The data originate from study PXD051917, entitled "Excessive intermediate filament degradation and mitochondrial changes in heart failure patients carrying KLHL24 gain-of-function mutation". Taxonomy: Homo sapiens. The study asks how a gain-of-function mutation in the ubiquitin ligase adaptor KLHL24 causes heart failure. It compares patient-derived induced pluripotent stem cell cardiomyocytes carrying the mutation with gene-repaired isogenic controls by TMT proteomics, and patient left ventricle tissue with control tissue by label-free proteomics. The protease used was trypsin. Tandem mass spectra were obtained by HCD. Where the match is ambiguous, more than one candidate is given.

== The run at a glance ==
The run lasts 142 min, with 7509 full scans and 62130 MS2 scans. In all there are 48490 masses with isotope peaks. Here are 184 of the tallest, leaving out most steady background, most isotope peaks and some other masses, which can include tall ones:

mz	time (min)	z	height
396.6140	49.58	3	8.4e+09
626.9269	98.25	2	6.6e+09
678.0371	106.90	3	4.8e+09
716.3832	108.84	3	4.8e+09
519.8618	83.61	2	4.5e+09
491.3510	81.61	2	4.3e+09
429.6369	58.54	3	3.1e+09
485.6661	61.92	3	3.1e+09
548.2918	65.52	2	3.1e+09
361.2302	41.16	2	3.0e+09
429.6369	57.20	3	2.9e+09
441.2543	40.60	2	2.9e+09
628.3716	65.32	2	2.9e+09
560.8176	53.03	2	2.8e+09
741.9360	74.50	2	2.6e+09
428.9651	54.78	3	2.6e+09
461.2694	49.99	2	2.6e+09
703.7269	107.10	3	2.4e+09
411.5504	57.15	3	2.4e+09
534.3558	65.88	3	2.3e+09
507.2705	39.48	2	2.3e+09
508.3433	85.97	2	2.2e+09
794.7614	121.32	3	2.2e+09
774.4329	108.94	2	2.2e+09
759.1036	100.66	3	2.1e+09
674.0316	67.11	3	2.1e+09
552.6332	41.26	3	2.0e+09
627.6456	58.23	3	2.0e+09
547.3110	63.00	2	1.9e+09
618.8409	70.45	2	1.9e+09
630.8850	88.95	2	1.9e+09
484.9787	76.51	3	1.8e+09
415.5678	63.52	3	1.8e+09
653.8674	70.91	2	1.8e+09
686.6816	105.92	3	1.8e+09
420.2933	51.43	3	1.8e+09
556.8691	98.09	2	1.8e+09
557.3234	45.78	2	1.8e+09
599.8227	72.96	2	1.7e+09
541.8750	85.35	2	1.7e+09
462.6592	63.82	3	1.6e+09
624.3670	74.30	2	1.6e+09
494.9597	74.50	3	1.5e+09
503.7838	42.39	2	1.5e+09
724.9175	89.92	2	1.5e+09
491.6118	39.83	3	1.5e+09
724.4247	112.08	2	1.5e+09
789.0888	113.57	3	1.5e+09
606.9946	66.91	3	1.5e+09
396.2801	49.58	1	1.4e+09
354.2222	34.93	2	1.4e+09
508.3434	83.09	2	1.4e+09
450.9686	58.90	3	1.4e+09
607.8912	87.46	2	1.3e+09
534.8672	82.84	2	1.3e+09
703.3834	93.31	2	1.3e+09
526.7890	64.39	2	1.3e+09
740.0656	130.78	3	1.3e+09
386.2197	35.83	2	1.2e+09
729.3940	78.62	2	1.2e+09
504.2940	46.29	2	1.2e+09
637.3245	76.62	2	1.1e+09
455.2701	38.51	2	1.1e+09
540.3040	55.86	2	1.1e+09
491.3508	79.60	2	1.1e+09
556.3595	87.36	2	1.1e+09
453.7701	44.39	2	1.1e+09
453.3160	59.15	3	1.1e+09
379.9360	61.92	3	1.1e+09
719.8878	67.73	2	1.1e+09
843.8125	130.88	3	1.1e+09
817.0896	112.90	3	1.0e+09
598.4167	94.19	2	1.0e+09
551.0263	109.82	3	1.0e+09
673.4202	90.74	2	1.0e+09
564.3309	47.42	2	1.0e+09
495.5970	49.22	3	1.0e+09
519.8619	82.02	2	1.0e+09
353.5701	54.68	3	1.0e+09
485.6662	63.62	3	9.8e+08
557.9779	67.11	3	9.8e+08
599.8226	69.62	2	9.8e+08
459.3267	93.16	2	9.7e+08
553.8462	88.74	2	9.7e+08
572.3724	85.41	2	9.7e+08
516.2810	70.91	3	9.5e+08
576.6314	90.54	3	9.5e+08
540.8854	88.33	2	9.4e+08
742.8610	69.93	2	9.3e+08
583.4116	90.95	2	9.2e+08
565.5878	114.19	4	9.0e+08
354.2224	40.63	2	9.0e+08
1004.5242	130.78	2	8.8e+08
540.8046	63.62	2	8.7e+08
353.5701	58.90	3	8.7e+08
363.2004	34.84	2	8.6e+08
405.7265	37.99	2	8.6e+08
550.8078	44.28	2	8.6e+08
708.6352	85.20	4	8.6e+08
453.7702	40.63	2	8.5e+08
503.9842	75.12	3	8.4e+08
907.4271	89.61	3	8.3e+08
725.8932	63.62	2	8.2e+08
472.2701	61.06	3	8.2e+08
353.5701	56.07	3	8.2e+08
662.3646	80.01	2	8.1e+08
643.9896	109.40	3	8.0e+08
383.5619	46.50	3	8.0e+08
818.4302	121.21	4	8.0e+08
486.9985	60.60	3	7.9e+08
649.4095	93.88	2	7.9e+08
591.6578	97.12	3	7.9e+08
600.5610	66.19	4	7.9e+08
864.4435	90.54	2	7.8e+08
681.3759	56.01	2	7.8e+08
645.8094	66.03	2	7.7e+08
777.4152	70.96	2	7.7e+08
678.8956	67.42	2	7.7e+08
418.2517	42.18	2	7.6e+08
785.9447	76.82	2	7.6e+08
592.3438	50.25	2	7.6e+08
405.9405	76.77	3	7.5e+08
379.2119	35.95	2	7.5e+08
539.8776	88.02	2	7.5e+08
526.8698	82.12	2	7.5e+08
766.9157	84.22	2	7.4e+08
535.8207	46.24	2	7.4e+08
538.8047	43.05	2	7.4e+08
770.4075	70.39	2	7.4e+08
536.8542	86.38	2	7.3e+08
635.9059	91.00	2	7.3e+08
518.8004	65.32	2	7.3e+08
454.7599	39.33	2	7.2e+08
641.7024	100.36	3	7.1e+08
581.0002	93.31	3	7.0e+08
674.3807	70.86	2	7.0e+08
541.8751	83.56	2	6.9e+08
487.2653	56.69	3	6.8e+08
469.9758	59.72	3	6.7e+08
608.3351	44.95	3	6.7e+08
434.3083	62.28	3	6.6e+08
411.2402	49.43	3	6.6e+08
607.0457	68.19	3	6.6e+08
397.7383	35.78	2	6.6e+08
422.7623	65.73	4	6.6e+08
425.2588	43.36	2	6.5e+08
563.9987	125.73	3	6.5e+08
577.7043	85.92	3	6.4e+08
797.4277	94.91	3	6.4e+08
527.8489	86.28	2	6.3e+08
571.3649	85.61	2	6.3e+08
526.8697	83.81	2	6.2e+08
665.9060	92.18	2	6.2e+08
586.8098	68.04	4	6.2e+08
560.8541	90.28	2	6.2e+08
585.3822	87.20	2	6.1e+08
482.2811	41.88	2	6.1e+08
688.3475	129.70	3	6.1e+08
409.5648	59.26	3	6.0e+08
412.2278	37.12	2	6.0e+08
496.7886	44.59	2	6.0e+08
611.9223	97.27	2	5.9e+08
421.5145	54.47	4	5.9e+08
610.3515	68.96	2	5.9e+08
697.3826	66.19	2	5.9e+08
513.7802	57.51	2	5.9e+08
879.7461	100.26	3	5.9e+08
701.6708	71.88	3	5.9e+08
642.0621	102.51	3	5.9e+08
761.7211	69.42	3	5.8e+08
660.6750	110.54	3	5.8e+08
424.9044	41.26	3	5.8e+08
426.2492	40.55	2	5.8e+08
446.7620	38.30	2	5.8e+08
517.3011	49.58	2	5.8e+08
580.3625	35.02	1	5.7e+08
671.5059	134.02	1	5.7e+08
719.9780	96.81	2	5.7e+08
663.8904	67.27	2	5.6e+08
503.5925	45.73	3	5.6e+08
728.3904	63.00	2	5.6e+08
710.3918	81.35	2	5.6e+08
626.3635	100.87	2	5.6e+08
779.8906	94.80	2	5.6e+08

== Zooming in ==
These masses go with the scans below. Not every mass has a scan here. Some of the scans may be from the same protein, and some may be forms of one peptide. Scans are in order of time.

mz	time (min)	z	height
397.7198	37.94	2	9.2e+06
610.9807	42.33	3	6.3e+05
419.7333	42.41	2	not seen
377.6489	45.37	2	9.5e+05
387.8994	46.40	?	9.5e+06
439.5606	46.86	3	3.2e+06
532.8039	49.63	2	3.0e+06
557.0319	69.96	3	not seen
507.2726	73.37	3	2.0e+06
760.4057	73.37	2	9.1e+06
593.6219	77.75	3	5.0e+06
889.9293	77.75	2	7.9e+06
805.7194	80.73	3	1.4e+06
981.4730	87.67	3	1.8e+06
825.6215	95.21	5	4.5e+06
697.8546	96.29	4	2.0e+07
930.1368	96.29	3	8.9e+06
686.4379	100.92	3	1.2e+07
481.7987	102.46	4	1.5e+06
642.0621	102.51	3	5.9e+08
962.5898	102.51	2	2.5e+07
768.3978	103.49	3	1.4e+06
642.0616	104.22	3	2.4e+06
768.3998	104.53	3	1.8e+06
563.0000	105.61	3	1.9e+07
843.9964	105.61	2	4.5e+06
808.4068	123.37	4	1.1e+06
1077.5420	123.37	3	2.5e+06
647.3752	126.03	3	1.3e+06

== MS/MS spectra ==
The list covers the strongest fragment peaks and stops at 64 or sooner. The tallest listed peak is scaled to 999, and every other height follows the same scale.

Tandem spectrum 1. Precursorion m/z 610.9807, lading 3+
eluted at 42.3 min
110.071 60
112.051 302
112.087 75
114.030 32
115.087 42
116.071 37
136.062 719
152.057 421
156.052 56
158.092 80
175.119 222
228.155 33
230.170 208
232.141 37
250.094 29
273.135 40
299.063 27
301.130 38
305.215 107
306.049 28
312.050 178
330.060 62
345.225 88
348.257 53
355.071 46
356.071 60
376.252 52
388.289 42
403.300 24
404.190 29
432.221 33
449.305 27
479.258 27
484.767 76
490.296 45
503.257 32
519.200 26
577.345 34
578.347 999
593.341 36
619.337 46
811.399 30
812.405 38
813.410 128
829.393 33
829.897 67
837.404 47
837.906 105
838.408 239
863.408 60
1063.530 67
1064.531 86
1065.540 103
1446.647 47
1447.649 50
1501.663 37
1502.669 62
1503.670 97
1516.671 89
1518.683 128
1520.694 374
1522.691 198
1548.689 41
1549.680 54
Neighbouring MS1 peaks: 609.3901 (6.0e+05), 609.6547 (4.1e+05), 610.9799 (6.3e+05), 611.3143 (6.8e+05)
First choice: (+304.21)-ANEEDK(+304.21)NC(+57.02)SR (probable, 90%)
Peak identities:
112.087 → immonium R-NH3
158.092 → y1-NH3
175.119 → y1
305.215 → tag ion
348.257 → a1
376.252 → b1
484.767 → y5 2+
490.296 → b2
519.200 → y4-NH3
619.337 → b3
863.408 → b5
1065.540 → y6-H2O

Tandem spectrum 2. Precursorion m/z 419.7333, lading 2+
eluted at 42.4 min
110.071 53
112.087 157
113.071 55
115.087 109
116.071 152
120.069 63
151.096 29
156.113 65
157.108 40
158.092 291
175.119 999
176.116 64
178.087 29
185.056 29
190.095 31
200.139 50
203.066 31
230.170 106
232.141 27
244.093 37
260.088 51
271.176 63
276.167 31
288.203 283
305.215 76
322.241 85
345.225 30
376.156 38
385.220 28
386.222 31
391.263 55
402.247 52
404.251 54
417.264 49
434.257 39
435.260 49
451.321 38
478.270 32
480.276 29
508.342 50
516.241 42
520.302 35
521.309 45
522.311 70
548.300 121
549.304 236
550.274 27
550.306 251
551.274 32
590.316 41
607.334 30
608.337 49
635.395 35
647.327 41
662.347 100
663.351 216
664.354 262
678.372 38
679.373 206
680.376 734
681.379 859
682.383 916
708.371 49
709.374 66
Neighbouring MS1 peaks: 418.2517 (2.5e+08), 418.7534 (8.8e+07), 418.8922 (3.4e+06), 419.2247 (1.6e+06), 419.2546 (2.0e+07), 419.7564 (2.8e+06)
First choice: not identified

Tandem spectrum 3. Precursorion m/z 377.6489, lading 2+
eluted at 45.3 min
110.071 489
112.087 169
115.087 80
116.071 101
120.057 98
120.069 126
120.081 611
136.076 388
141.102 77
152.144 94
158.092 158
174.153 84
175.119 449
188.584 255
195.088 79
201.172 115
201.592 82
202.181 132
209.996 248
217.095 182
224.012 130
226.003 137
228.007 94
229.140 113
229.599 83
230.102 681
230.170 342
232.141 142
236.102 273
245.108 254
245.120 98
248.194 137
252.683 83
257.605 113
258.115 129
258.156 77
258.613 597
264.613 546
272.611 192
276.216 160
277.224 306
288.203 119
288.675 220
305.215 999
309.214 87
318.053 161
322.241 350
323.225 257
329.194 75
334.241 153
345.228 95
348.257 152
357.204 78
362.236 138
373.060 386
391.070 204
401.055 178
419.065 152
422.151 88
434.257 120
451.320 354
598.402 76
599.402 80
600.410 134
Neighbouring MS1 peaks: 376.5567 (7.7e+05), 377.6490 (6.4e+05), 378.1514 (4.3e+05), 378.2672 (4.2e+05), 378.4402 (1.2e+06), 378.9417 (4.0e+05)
First choice: no reliable match

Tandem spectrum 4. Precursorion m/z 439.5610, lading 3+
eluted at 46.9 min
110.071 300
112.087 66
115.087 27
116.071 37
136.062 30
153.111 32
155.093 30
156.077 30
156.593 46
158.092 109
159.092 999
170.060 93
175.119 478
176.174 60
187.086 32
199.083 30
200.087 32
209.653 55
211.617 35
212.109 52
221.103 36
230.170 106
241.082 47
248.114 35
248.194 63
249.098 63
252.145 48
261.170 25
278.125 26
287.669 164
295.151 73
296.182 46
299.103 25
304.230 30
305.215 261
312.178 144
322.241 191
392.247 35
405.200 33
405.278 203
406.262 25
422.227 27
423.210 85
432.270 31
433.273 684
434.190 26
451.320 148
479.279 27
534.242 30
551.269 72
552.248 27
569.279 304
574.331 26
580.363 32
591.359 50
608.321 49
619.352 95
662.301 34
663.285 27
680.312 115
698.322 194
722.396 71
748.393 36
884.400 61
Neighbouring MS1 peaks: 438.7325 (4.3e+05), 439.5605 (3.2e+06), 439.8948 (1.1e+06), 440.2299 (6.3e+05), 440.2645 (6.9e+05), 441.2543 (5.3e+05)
First choice: (+304.21)-QWEEQHR (secure, 98%)
Peak identities:
110.071 → immonium H
112.087 → immonium R-NH3
156.593 → y2 2+
158.092 → y1-NH3
159.092 → immonium W
175.119 → y1
212.109 → y3-NH3 2+
295.151 → y2-NH3
305.215 → tag ion
312.178 → y2
405.278 → a1
422.227 → y3-H2O
423.210 → y3-NH3
433.273 → b1
434.190 → y6-NH3 2+
551.269 → y4-H2O
552.248 → y4-NH3
569.279 → y4
591.359 → a2
619.352 → b2
680.312 → y5-H2O
698.322 → y5
748.393 → b3
884.400 → y6

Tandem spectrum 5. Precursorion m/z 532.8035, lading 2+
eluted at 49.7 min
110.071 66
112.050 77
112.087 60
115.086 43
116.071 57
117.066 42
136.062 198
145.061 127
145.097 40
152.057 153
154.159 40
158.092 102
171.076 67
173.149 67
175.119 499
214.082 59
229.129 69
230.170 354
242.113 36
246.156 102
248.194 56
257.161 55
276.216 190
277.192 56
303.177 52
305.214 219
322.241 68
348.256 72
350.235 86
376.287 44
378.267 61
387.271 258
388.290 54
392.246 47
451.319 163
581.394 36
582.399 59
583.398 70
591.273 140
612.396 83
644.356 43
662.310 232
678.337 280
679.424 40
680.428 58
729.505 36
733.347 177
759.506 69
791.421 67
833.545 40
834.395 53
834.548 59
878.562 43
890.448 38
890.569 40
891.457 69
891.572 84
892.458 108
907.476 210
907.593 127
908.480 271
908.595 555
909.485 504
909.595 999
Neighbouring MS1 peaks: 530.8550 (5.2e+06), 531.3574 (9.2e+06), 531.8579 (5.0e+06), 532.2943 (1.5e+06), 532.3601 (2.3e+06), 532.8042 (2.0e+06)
First choice: (+304.21)-GNSDIVR (favoured, 75%) or (+304.21)-GNSDLVR (outside chance, 15%)
Peak identities (first sequence):
112.087 → immonium R-NH3
158.092 → y1-NH3
175.119 → y1
257.161 → y2-NH3
305.214 → tag ion
387.271 → y3
678.337 → b4
791.421 → b5

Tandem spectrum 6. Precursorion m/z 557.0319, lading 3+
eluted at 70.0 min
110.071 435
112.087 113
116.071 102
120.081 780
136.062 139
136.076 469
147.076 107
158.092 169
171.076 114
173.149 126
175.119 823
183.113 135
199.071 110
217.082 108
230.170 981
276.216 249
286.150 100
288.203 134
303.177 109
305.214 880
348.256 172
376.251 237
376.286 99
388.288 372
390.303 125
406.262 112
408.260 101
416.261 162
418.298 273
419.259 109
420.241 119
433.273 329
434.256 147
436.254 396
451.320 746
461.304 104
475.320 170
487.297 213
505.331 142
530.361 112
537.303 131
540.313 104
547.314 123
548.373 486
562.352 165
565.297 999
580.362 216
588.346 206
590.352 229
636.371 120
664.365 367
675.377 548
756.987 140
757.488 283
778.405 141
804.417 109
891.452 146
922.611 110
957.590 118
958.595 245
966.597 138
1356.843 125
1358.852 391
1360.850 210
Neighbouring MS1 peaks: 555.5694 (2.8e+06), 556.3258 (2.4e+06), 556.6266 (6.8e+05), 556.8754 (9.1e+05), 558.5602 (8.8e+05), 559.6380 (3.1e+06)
First choice: (+304.21)-LSSPK(+304.21)PK(+304.21) (probable, 90%)
Peak identities:
305.214 → tag ion
390.303 → a1
418.298 → b1
451.320 → y1
505.331 → b2
530.361 → y2-H2O
548.373 → y2

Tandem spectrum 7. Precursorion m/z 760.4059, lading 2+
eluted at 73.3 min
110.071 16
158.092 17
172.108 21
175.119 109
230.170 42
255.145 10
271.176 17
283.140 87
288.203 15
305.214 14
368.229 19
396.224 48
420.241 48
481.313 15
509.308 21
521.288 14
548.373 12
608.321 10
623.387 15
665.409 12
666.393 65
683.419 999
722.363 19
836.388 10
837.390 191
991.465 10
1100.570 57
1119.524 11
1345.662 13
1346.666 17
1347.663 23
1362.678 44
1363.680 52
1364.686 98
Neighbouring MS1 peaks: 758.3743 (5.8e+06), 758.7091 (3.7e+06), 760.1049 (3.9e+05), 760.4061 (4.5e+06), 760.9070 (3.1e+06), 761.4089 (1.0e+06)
First choice: (+304.21)-DTSNDPGQLLR (secure, 99%)
Peak identities:
158.092 → y1-NH3
175.119 → y1
271.176 → y2-NH3
283.140 → internal-PGQ
288.203 → y2
305.214 → tag ion
396.224 → internal-PGQL
420.241 → b1
509.308 → internal-PGQLL
521.288 → b2
608.321 → b3
666.393 → y6-NH3
683.419 → y6
722.363 → b4
837.390 → b5
991.465 → b7
1100.570 → y10
1119.524 → b8

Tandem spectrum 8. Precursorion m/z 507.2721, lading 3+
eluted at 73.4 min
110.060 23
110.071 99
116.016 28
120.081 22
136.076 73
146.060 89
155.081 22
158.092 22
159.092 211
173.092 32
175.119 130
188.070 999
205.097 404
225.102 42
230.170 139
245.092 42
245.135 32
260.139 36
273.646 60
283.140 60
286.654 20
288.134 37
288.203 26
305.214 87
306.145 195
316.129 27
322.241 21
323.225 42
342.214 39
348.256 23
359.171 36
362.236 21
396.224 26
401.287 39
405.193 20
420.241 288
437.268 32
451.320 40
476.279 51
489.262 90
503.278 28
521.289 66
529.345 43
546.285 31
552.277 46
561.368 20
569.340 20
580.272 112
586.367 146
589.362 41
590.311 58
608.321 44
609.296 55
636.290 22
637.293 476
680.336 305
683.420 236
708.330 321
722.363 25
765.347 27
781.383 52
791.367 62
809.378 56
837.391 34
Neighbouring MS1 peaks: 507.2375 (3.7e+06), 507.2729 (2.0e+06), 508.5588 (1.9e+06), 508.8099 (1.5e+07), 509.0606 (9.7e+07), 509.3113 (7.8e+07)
Same neutral mass as scan 7, in a different charge state and at about the same time. The peaks in common include scan 7's b1, b2, b3, b4, b5, y1, y2 and y6.
First choice: (+304.21)-DTSNDPGQLLR (secure, 99%)
Peak identities:
158.092 → y1-NH3
175.119 → y1
283.140 → internal-PGQ
288.203 → y2
305.214 → tag ion
342.214 → y6 2+
396.224 → internal-PGQL
401.287 → y3
420.241 → b1
503.278 → b2-H2O
521.289 → b2
529.345 → y4
569.340 → y5-NH3
586.367 → y5
590.311 → b3-H2O
608.321 → b3
683.420 → y6
722.363 → b4
837.391 → b5

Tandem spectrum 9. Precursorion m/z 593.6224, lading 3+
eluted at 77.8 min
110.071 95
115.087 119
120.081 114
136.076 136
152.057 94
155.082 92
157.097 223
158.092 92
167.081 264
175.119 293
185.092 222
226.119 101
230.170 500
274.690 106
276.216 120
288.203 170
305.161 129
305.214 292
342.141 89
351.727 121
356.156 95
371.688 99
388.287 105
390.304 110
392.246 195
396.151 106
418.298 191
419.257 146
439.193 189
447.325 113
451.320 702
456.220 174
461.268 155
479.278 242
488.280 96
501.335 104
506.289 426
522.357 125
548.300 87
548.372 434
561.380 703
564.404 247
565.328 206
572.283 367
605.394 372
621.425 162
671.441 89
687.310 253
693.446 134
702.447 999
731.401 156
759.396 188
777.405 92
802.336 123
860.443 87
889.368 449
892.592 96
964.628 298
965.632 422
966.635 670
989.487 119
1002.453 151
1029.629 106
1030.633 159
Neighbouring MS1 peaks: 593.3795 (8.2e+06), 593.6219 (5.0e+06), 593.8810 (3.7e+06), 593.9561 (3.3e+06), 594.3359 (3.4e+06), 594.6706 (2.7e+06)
First choice: (+304.21)-SSNPSISDDSYFR (secure, 99%)
Peak identities:
120.081 → immonium F
136.076 → immonium Y
158.092 → y1-NH3
175.119 → y1
305.161 → y2-NH3
305.214 → tag ion
392.246 → b1
461.268 → b2-H2O
479.278 → b2
565.328 → a3
572.283 → y4
687.310 → y5
759.396 → b5-H2O
777.405 → b5
802.336 → y6
889.368 → y7
1002.453 → y8

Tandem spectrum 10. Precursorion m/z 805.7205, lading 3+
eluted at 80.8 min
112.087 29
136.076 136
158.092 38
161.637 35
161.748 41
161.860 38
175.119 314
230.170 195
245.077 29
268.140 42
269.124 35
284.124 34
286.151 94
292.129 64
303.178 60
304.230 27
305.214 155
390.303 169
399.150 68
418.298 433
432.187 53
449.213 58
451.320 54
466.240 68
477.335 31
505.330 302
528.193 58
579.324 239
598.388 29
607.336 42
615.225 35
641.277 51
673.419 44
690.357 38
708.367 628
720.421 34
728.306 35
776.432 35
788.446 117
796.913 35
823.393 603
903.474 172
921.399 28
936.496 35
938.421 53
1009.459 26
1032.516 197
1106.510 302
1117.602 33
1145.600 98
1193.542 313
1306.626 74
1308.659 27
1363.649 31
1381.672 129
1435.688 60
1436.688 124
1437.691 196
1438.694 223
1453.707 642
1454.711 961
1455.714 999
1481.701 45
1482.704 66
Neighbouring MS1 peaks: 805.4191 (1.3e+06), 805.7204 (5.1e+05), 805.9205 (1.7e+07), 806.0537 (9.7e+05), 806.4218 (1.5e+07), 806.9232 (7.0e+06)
First choice: (+304.21)-TNSLTDSTC(+57.02)DDSSEFK(+304.21) (probable, 90%)
Peak identities:
305.214 → tag ion
451.320 → y1
598.388 → y2
607.336 → b3
720.421 → b4
936.496 → b6
Probably co-isolated: (+304.21)-LSPADDELYQR/2 at m/z 805.92, with y1 175.119, y2 303.178, y3 466.240, b2 505.330, y4 579.324, b4 673.419, y5 708.367, b5 788.446, y6 823.393, b6 903.474, y7 938.421, y8 1009.459, b7 1032.516, y9 1106.510, b8 1145.600, y10 1193.542, b9 1308.659

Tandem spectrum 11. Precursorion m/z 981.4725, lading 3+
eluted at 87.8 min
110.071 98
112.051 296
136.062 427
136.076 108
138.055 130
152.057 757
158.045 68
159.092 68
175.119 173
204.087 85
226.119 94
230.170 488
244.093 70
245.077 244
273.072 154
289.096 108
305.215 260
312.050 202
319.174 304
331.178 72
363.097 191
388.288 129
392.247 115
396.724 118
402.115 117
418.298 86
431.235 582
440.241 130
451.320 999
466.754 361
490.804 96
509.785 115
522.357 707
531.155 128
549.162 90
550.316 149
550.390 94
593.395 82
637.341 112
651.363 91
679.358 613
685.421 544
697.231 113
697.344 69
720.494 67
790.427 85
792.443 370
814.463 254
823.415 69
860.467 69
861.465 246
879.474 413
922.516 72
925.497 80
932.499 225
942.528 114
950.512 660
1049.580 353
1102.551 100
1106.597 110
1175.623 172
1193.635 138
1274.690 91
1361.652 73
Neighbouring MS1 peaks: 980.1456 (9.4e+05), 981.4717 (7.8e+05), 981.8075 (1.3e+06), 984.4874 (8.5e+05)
First choice: (+304.21)-SGTELSAVGSVC(+57.02)SDADC(+57.02)QEYAK(+304.21) (secure, 99%)
Peak identities:
136.076 → immonium Y
289.096 → internal-C(+57.02)Q
305.215 → tag ion
363.097 → internal-C(+57.02)SD
392.247 → b1
451.320 → y1
522.357 → y2
550.316 → b3
651.363 → a4
679.358 → b4
685.421 → y3
792.443 → b5
814.463 → y4
861.465 → b6-H2O
879.474 → b6
922.516 → a7
925.497 → y5-NH3
932.499 → b7-H2O
942.528 → y5
950.512 → b7
1049.580 → b8
1102.551 → y6
1106.597 → b9
1175.623 → b10-H2O
1193.635 → b10
1274.690 → b11-H2O

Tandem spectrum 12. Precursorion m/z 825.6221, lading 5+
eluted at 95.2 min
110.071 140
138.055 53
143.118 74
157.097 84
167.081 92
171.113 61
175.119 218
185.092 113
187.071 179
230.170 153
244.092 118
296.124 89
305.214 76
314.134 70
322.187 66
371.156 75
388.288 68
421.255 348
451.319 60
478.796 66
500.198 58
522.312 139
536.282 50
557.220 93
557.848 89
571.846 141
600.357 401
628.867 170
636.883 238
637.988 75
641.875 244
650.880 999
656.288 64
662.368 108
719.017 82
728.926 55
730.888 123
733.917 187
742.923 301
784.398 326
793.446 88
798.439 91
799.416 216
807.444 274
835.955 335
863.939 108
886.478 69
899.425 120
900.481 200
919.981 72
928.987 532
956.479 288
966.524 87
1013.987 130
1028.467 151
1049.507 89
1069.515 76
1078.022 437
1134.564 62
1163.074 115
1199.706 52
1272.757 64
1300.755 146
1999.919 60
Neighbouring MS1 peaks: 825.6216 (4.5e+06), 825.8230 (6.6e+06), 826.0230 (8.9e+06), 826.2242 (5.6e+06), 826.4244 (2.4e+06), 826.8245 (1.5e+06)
First choice: (+304.21)-GIREPVSVGTPSEGEGLGADGQEHK(+304.21)EDTFDVFR (secure, 99%)
Peak identities:
110.071 → immonium H
143.118 → internal-GL-CO
157.097 → internal-VG
167.081 → internal-PS-H2O
171.113 → internal-GL
175.119 → y1
185.092 → internal-PS
187.071 → internal-EG
244.092 → internal-GEG
296.124 → internal-PSE-H2O
305.214 → tag ion
314.134 → internal-PSE
322.187 → y2
371.156 → internal-PSEG
421.255 → y3
478.796 → b6 2+
500.198 → internal-PSEGE
522.312 → b7 2+
536.282 → y4
557.220 → internal-PSEGEG
571.846 → b8 2+
600.357 → b9 2+
637.988 → y13 3+
641.875 → b10-H2O 2+
650.880 → b10 2+
719.017 → y16 3+
730.888 → y9 2+
733.917 → b12-H2O 2+
742.923 → b12 2+
784.398 → y6
798.439 → b13-H2O 2+
799.416 → y10 2+
807.444 → b13 2+
835.955 → b14 2+
863.939 → y11 2+
899.425 → y7
900.481 → b15 2+
919.981 → b16-H2O 2+
928.987 → b16 2+
956.479 → y13 2+
1013.987 → y14 2+
1028.467 → y8
1049.507 → y15 2+
1069.515 → y16-NH3 2+
1078.022 → y16 2+
1134.564 → y17 2+
1163.074 → y18 2+
1199.706 → b9
1272.757 → a10
1300.755 → b10

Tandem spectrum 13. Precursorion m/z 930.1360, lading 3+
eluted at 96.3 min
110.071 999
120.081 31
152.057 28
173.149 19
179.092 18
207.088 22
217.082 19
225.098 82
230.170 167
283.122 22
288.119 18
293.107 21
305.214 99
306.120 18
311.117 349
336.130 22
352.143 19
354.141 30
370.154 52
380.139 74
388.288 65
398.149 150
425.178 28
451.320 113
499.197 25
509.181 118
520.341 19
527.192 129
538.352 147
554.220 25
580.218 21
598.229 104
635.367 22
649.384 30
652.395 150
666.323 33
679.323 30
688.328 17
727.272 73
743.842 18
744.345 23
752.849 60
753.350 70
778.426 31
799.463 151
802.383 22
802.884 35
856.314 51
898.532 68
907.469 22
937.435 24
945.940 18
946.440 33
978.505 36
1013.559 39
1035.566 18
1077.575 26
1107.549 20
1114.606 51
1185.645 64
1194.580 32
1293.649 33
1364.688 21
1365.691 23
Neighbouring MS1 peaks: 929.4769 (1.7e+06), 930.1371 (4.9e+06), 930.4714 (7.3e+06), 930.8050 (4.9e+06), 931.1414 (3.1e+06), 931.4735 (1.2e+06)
First choice: (+42.01)-MHSEAEESK(+304.21)EVATDVFNSK(+304.21) (secure, 99%)
Peak identities:
110.071 → immonium H
120.081 → immonium F
207.088 → internal-HS-H2O
217.082 → internal-SE
225.098 → internal-HS
283.122 → a2
288.119 → internal-SEA
293.107 → b2-H2O
305.214 → tag ion
311.117 → b2
336.130 → internal-HSE-H2O
354.141 → internal-HSE
370.154 → a3
380.139 → b3-H2O
398.149 → b3
425.178 → internal-HSEA
451.320 → y1
499.197 → a4
509.181 → b4-H2O
520.341 → y2-H2O
527.192 → b4
538.352 → y2
580.218 → b5-H2O
598.229 → b5
635.367 → y3-NH3
649.384 → internal-ESK(+304.21)
652.395 → y3
679.323 → b9-H2O 2+
688.328 → b9 2+
727.272 → b6
743.842 → b10-H2O 2+
744.345 → b10-H2O 2+ M+1
752.849 → b10 2+
753.350 → b10 2+ M+1
778.426 → internal-EESK(+304.21)
799.463 → y4
802.383 → b11 2+
802.884 → b11 2+ M+1
856.314 → b7
898.532 → y5
937.435 → b14-NH3 2+
945.940 → b14 2+
946.440 → b14 2+ M+1
1013.559 → y6
1114.606 → y7
1185.645 → y8

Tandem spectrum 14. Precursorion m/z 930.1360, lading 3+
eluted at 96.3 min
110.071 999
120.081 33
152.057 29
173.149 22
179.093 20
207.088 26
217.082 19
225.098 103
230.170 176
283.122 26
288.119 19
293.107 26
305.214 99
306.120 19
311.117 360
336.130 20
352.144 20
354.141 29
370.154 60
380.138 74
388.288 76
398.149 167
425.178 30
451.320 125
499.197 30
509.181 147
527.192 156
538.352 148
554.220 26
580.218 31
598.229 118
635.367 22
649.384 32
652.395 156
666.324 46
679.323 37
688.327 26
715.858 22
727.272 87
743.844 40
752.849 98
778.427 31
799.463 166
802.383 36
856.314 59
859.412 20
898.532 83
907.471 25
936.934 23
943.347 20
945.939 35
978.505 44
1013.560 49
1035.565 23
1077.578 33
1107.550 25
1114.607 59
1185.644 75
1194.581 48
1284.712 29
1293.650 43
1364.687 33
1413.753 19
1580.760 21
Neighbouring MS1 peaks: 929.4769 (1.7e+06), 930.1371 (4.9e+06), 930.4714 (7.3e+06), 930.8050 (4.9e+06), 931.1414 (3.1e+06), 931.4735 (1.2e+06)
The same precursor as scan 13 and at about the same time. The peaks in common include that scan's y1, y2, y3, y4, y5, y6, y7 and y8.
First choice: (+42.01)-MHSEAEESK(+304.21)EVATDVFNSK(+304.21) (secure, 99%)
Peak identities:
110.071 → immonium H
120.081 → immonium F
207.088 → internal-HS-H2O
217.082 → internal-SE
225.098 → internal-HS
283.122 → a2
288.119 → internal-SEA
293.107 → b2-H2O
305.214 → tag ion
311.117 → b2
336.130 → internal-HSE-H2O
354.141 → internal-HSE
370.154 → a3
380.138 → b3-H2O
398.149 → b3
425.178 → internal-HSEA
451.320 → y1
499.197 → a4
509.181 → b4-H2O
527.192 → b4
538.352 → y2
580.218 → b5-H2O
598.229 → b5
635.367 → y3-NH3
649.384 → internal-ESK(+304.21)
652.395 → y3
679.323 → b9-H2O 2+
688.327 → b9 2+
727.272 → b6
743.844 → b10-H2O 2+
752.849 → b10 2+
778.427 → internal-EESK(+304.21)
799.463 → y4
802.383 → b11 2+
856.314 → b7
898.532 → y5
936.934 → b14-H2O 2+
943.347 → b8
945.939 → b14 2+
1013.560 → y6
1114.607 → y7
1185.644 → y8
1284.712 → y9
1413.753 → y10

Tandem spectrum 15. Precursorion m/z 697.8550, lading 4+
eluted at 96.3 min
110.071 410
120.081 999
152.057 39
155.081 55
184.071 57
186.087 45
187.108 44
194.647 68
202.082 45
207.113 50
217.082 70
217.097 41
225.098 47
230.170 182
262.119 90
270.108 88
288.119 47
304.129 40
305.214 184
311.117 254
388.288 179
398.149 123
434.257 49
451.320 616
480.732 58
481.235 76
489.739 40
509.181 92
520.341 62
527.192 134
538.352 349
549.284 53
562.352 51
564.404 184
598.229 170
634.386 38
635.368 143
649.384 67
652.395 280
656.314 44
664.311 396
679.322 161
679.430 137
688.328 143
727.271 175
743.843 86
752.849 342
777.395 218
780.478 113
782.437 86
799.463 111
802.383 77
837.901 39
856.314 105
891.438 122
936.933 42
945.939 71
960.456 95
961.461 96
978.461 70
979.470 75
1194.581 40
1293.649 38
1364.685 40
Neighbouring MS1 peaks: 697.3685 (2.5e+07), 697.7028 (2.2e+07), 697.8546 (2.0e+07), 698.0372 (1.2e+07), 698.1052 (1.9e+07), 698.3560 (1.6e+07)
Same neutral mass as scan 13, at another charge and at about the same time. The peaks in common include that scan's b9 2+, b10 2+, b11 2+, b14 2+, y1, y2, y3 and y4.
First choice: (+42.01)-MHSEAEESK(+304.21)EVATDVFNSK(+304.21) (secure, 99%)
Peak identities:
110.071 → immonium H
120.081 → immonium F
184.071 → internal-NS-H2O
202.082 → internal-NS
217.082 → internal-SE
225.098 → internal-HS
262.119 → internal-FN
270.108 → internal-SEA-H2O
288.119 → internal-SEA
305.214 → tag ion
311.117 → b2
398.149 → b3
451.320 → y1
509.181 → b4-H2O
520.341 → y2-H2O
527.192 → b4
538.352 → y2
562.352 → internal-K(+304.21)E
598.229 → b5
634.386 → y3-H2O
635.368 → y3-NH3
649.384 → internal-ESK(+304.21)
652.395 → y3
679.322 → b9-H2O 2+
688.328 → b9 2+
727.271 → b6
743.843 → b10-H2O 2+
752.849 → b10 2+
782.437 → y4-NH3
799.463 → y4
802.383 → b11 2+
837.901 → b12 2+
856.314 → b7
936.933 → b14-H2O 2+
945.939 → b14 2+
Probably co-isolated: (+304.21)-EDDLNSFNATDLK(+304.21)/3 at m/z 697.37, with b2 549.284, y2 564.404, b3 664.311, y3 679.430, b4 777.395, y4 780.478, b5 891.438

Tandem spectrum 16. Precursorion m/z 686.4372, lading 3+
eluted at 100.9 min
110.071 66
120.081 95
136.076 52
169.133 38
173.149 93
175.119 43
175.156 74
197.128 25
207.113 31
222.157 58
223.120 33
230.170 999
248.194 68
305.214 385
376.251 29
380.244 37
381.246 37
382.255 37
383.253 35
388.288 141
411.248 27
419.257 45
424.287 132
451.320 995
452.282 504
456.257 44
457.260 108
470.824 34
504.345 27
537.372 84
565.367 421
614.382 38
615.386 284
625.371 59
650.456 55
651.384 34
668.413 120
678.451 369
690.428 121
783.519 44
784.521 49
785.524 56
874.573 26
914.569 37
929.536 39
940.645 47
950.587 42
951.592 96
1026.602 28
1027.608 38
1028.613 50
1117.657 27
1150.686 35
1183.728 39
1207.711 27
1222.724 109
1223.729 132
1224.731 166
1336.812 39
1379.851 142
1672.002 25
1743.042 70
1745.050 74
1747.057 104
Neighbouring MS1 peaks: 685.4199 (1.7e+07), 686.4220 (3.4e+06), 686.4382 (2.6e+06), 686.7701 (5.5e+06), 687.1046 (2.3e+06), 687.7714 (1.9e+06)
First choice: (+304.21)-FILPVNEGK(+304.21)K(+304.21) (secure, 99%)
Peak identities:
120.081 → immonium F
169.133 → internal-PV-CO
197.128 → internal-PV
305.214 → tag ion
424.287 → a1
451.320 → y1
452.282 → b1
470.824 → y3 2+
537.372 → a2
565.367 → b2
650.456 → a3
678.451 → b3
690.428 → y7 2+
874.573 → b5
929.536 → internal-PVNEGK(+304.21)
940.645 → y3
1117.657 → b7
1183.728 → y5
1379.851 → y7

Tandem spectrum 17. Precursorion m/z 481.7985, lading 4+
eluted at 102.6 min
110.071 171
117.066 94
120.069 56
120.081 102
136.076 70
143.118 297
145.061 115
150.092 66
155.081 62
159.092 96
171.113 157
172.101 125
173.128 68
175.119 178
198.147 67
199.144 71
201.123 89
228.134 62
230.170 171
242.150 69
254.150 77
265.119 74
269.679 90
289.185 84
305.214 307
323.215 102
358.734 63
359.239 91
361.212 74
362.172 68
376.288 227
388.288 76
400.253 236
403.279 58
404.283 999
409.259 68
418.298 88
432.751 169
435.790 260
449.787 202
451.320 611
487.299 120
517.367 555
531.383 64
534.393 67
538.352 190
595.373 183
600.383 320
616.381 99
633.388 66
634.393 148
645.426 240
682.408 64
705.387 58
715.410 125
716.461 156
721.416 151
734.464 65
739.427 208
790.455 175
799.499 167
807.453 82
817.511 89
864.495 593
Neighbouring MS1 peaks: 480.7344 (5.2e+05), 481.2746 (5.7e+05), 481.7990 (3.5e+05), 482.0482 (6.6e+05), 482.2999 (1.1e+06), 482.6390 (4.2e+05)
First choice: (+304.21)-VLQATVVAVGSGSK(+304.21) (secure, 99%)
Peak identities:
117.066 → internal-GS-CO
143.118 → internal-VA-CO
145.061 → internal-GS
171.113 → internal-VA
173.128 → internal-TV-CO
199.144 → internal-VV
201.123 → internal-TV
228.134 → internal-AVG
242.150 → internal-LQ
269.679 → y2 2+
289.185 → y3-H2O 2+
305.214 → tag ion
361.212 → y5-H2O 2+
376.288 → a1
404.283 → b1
451.320 → y1
517.367 → b2
538.352 → y2
595.373 → y3
645.426 → b3
682.408 → y4
716.461 → b4
721.416 → y5-H2O
739.427 → y5
799.499 → b5-H2O
817.511 → b5

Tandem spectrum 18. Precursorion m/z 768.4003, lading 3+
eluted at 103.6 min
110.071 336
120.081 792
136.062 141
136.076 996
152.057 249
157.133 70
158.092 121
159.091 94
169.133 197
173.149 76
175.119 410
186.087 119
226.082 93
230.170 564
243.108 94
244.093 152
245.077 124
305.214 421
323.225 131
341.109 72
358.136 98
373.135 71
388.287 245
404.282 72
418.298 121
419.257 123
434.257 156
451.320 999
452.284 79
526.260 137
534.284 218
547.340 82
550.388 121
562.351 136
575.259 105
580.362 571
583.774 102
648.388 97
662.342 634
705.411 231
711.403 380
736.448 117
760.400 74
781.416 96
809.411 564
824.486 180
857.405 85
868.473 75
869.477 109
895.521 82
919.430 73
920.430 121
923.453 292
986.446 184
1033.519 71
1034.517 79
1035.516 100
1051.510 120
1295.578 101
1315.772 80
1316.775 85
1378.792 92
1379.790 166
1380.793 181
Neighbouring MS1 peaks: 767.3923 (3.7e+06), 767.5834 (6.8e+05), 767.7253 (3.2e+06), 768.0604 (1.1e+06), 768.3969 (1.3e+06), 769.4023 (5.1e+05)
First choice: (+304.21)-NN(+0.98)QFNQDELALMEK(+304.21) (probable, 95%)
Peak identities:
120.081 → immonium F
305.214 → tag ion
358.136 → internal-NQD
373.135 → internal-QDE
419.257 → b1
451.320 → y1
534.284 → b2
562.351 → y2-H2O
580.362 → y2
662.342 → b3
711.403 → y3
781.416 → a4
809.411 → b4
824.486 → y4
895.521 → y5
923.453 → b5
1051.510 → b6
1295.578 → b8

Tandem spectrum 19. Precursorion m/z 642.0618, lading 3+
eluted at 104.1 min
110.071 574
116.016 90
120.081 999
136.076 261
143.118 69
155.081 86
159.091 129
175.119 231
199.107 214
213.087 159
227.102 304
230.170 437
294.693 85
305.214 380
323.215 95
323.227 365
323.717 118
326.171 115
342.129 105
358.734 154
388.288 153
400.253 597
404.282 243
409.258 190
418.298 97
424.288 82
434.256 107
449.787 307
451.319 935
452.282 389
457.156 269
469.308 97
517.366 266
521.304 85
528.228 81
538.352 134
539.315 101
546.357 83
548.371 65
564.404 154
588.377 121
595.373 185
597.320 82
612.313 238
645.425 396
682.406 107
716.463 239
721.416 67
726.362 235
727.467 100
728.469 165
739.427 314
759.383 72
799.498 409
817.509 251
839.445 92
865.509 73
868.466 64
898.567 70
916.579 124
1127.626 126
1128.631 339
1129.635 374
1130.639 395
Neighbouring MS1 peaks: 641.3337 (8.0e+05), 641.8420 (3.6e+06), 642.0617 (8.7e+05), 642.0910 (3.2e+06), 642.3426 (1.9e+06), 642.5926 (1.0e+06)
The same neutral mass as scan 17, in a different charge state, but 2 min later. Shared peaks include scan 17's b3, b4, b5, y1, y2, y3, y4 and y5.
First choice: (+304.21)-VLQATVVAVGSGSK(+304.21) (secure, 99%)
Peak identities:
305.214 → tag ion
404.282 → b1
451.319 → y1
517.366 → b2
538.352 → y2
595.373 → y3
645.425 → b3
682.406 → y4
716.463 → b4
721.416 → y5-H2O
739.427 → y5
799.498 → b5-H2O
817.509 → b5
898.567 → b6-H2O
916.579 → b6

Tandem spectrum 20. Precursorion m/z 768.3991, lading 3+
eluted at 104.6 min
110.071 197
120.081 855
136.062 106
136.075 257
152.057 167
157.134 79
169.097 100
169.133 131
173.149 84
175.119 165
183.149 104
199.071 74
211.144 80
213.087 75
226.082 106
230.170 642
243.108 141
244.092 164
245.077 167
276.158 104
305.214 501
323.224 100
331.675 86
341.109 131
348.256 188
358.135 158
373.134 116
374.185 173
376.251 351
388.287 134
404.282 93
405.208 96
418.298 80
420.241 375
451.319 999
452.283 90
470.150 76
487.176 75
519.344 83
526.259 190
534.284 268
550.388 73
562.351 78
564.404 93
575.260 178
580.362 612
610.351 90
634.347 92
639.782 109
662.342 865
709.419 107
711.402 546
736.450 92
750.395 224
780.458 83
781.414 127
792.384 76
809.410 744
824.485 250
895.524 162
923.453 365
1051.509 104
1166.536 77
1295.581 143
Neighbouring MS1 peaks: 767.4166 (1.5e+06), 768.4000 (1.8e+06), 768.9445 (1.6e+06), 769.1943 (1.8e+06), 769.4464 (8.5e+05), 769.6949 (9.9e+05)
Same precursor as scan 18. A modification may sit on another residue here, which would move the fragments between the two sites. Recurring here: that scan's b5, b6, b8, y1, y2, y3, y4 and y5.
First choice: (+304.21)-N(+0.98)NQFNQDELALMEK(+304.21) (probable, 95%)
Peak identities:
120.081 → immonium F
243.108 → internal-NQ
244.092 → internal-QD
245.077 → internal-DE
305.214 → tag ion
358.135 → internal-NQD
373.134 → internal-QDE
420.241 → b1
451.319 → y1
487.176 → internal-NQDE
534.284 → b2
562.351 → y2-H2O
580.362 → y2
634.347 → a3
662.342 → b3
711.402 → y3
781.414 → a4
792.384 → b4-NH3
809.410 → b4
824.485 → y4
895.524 → y5
923.453 → b5
1051.509 → b6
1166.536 → b7
1295.581 → b8

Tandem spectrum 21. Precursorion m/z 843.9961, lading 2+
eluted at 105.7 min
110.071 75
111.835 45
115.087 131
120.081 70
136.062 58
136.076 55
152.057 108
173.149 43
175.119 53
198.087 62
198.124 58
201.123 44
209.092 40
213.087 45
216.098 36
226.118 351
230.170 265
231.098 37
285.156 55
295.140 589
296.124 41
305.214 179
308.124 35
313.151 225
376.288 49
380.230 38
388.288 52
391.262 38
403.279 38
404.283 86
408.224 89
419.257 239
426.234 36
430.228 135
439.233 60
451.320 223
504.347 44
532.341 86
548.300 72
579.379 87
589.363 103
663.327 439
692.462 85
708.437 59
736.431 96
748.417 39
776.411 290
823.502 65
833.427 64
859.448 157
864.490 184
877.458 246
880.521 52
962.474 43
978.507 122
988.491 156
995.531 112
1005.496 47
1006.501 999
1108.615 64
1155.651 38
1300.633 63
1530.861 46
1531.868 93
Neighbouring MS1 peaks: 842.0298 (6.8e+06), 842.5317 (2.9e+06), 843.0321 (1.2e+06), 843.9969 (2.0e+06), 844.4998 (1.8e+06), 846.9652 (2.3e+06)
First choice: (+304.21)-NLGFQMLQK(+304.21) (secure, 99%)
Peak identities:
120.081 → immonium F
305.214 → tag ion
391.262 → a1
419.257 → b1
451.320 → y1
504.347 → a2
532.341 → b2
579.379 → y2
589.363 → b3
692.462 → y3
708.437 → a4
736.431 → b4
823.502 → y4
864.490 → b5
978.507 → b6-NH3
995.531 → b6
1108.615 → b7
1155.651 → y7

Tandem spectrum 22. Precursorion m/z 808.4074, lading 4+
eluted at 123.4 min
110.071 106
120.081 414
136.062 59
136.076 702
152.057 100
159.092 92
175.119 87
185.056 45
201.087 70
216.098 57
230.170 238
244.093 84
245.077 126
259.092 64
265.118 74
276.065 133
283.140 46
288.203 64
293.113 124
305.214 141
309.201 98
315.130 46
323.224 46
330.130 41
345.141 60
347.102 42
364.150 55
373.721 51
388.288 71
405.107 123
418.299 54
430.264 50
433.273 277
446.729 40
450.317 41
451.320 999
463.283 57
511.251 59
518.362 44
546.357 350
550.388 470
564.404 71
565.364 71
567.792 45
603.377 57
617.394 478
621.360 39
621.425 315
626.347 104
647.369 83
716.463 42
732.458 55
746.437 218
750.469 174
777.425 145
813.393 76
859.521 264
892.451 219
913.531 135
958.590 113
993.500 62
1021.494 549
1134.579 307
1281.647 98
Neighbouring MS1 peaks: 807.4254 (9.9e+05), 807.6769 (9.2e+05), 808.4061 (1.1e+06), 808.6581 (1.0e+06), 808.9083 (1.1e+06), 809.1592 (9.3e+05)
First choice: (+304.21)-QIAC(+57.02)DELFTNEAEEYSLYEAVK(+304.21) (secure, 99%)
Peak identities:
120.081 → immonium F
136.076 → immonium Y
201.087 → internal-EA
216.098 → internal-TN
244.093 → internal-NE
245.077 → internal-DE
259.092 → internal-EE
265.118 → internal-EY-CO
276.065 → internal-C(+57.02)D
293.113 → internal-EY
305.214 → tag ion
315.130 → internal-NEA
330.130 → internal-EAE
345.141 → internal-TNE
347.102 → internal-AC(+57.02)D
364.150 → internal-YEA
405.107 → internal-C(+57.02)DE
433.273 → b1
451.320 → y1
518.362 → a2
546.357 → b2
550.388 → y2
617.394 → b3
621.425 → y3
732.458 → y4-H2O
750.469 → y4
777.425 → b4
892.451 → b5
913.531 → y5
993.500 → a6
1021.494 → b6
1134.579 → b7
1281.647 → b8

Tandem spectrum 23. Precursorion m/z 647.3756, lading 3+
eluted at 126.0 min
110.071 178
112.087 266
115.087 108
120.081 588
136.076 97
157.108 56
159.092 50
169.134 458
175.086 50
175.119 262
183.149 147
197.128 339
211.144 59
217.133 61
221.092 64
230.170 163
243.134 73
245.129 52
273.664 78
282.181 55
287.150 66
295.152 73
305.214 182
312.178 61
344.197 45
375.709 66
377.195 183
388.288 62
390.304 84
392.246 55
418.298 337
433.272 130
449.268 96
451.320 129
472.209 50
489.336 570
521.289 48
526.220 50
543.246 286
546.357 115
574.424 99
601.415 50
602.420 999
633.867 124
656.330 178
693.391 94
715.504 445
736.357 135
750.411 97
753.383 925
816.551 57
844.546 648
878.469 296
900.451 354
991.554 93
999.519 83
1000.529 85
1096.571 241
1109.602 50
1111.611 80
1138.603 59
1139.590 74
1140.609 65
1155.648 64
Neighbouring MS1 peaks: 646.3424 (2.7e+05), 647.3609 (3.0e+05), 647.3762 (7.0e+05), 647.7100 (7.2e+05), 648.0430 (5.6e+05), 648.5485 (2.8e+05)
First choice: (+304.21)-LALLEPVFPIAC(+57.02)HR (secure, 99%)
Peak identities:
110.071 → immonium H
112.087 → immonium R-NH3
120.081 → immonium F
157.108 → y1-H2O
169.134 → internal-PV-CO
175.119 → y1
183.149 → internal-PI-CO
197.128 → internal-PV
211.144 → internal-PI
217.133 → internal-FP-CO
243.134 → internal-LE
245.129 → internal-FP
282.181 → internal-PIA
295.152 → y2-NH3
305.214 → tag ion
312.178 → y2
344.197 → internal-PVF
377.195 → y6 2+
390.304 → a1
418.298 → b1
472.209 → y3
489.336 → b2
526.220 → y4-NH3
543.246 → y4
574.424 → a3
602.420 → b3
656.330 → y5
715.504 → b4
736.357 → y6-NH3
753.383 → y6
816.551 → a5
844.546 → b5
900.451 → y7
999.519 → y8
1000.529 → y8 M+1
1096.571 → y9

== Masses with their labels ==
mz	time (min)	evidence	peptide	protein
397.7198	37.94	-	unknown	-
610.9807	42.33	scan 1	(+304.21)-ANEEDK(+304.21)NC(+57.02)SR	MYCBP2
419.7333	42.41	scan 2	unknown	-
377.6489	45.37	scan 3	unknown	-
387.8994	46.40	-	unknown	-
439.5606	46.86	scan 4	(+304.21)-QWEEQHR	RNF31
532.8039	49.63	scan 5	(+304.21)-GNSDIVR (I or L uncertain)	MPHOSPH8 (or a close relative)
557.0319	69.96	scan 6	(+304.21)-LSSPK(+304.21)PK(+304.21)	MYCBP2
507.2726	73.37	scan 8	(+304.21)-DTSNDPGQLLR	OTULIN
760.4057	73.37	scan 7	(+304.21)-DTSNDPGQLLR	OTULIN
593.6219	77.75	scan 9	(+304.21)-SSNPSISDDSYFR	SUGP2
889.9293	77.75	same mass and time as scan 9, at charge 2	(+304.21)-SSNPSISDDSYFR	SUGP2
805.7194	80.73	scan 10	(+304.21)-TNSLTDSTC(+57.02)DDSSEFK(+304.21)	MYCBP2
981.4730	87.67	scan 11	(+304.21)-SGTELSAVGSVC(+57.02)SDADC(+57.02)QEYAK(+304.21)	MYCBP2
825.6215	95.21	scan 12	(+304.21)-GIREPVSVGTPSEGEGLGADGQEHK(+304.21)EDTFDVFR	SUGP2
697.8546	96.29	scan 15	(+42.01)-MHSEAEESK(+304.21)EVATDVFNSK(+304.21)	TNFAIP8
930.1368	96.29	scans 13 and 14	(+42.01)-MHSEAEESK(+304.21)EVATDVFNSK(+304.21)	TNFAIP8
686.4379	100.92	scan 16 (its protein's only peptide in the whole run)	(+304.21)-FILPVNEGK(+304.21)K(+304.21)	SBDS (rests on one peptide)
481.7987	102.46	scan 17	(+304.21)-VLQATVVAVGSGSK(+304.21)	HSPE1
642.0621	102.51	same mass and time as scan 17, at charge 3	(+304.21)-VLQATVVAVGSGSK(+304.21)	HSPE1
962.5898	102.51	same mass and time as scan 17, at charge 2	(+304.21)-VLQATVVAVGSGSK(+304.21)	HSPE1
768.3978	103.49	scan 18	(+304.21)-NN(+0.98)QFNQDELALMEK(+304.21)	TNFAIP8
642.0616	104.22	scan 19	(+304.21)-VLQATVVAVGSGSK(+304.21)	HSPE1
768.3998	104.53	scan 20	(+304.21)-N(+0.98)NQFNQDELALMEK(+304.21)	TNFAIP8
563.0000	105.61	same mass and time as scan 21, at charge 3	(+304.21)-NLGFQMLQK(+304.21)	SUGP2
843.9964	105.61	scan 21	(+304.21)-NLGFQMLQK(+304.21)	SUGP2
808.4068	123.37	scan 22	(+304.21)-QIAC(+57.02)DELFTNEAEEYSLYEAVK(+304.21)	OTULIN
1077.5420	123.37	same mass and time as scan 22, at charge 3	(+304.21)-QIAC(+57.02)DELFTNEAEEYSLYEAVK(+304.21)	OTULIN
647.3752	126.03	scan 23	(+304.21)-LALLEPVFPIAC(+57.02)HR	MPHOSPH8

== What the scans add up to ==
- Scans 1, 6, 10 and 11: 4 peptides of E3 ubiquitin-protein ligase MYCBP2 (MYCBP2, O75592). These scans cover residues 1899-1908, 2819-2825, 2943-2958 and 4363-4384 of its 4678 residues.
- Scans 5 and 23: 2 peptides of M-phase phosphoprotein 8 (MPHOSPH8, Q99549). These scans cover residues 678-684 and 742-755 of its 860 residues. 1 of the peptides could also come from a close relative.
- Scans 7, 8 and 22: 2 peptides of Ubiquitin thioesterase otulin (OTULIN, Q96BN8). These scans cover residues 212-233 and 264-274 of its 352 residues.
- Scans 9, 12 and 21: 3 peptides of SURP and G-patch domain-containing protein 2 (SUGP2, Q8IX01). These scans cover residues 92-104, 1013-1021 and 1036-1068 of its 1082 residues.
- Scans 13, 14, 15, 18 and 20: 2 peptides of Tumor necrosis factor alpha-induced protein 8 (TNFAIP8, O95379). These scans cover residues 1-19 and 88-101 of its 198 residues.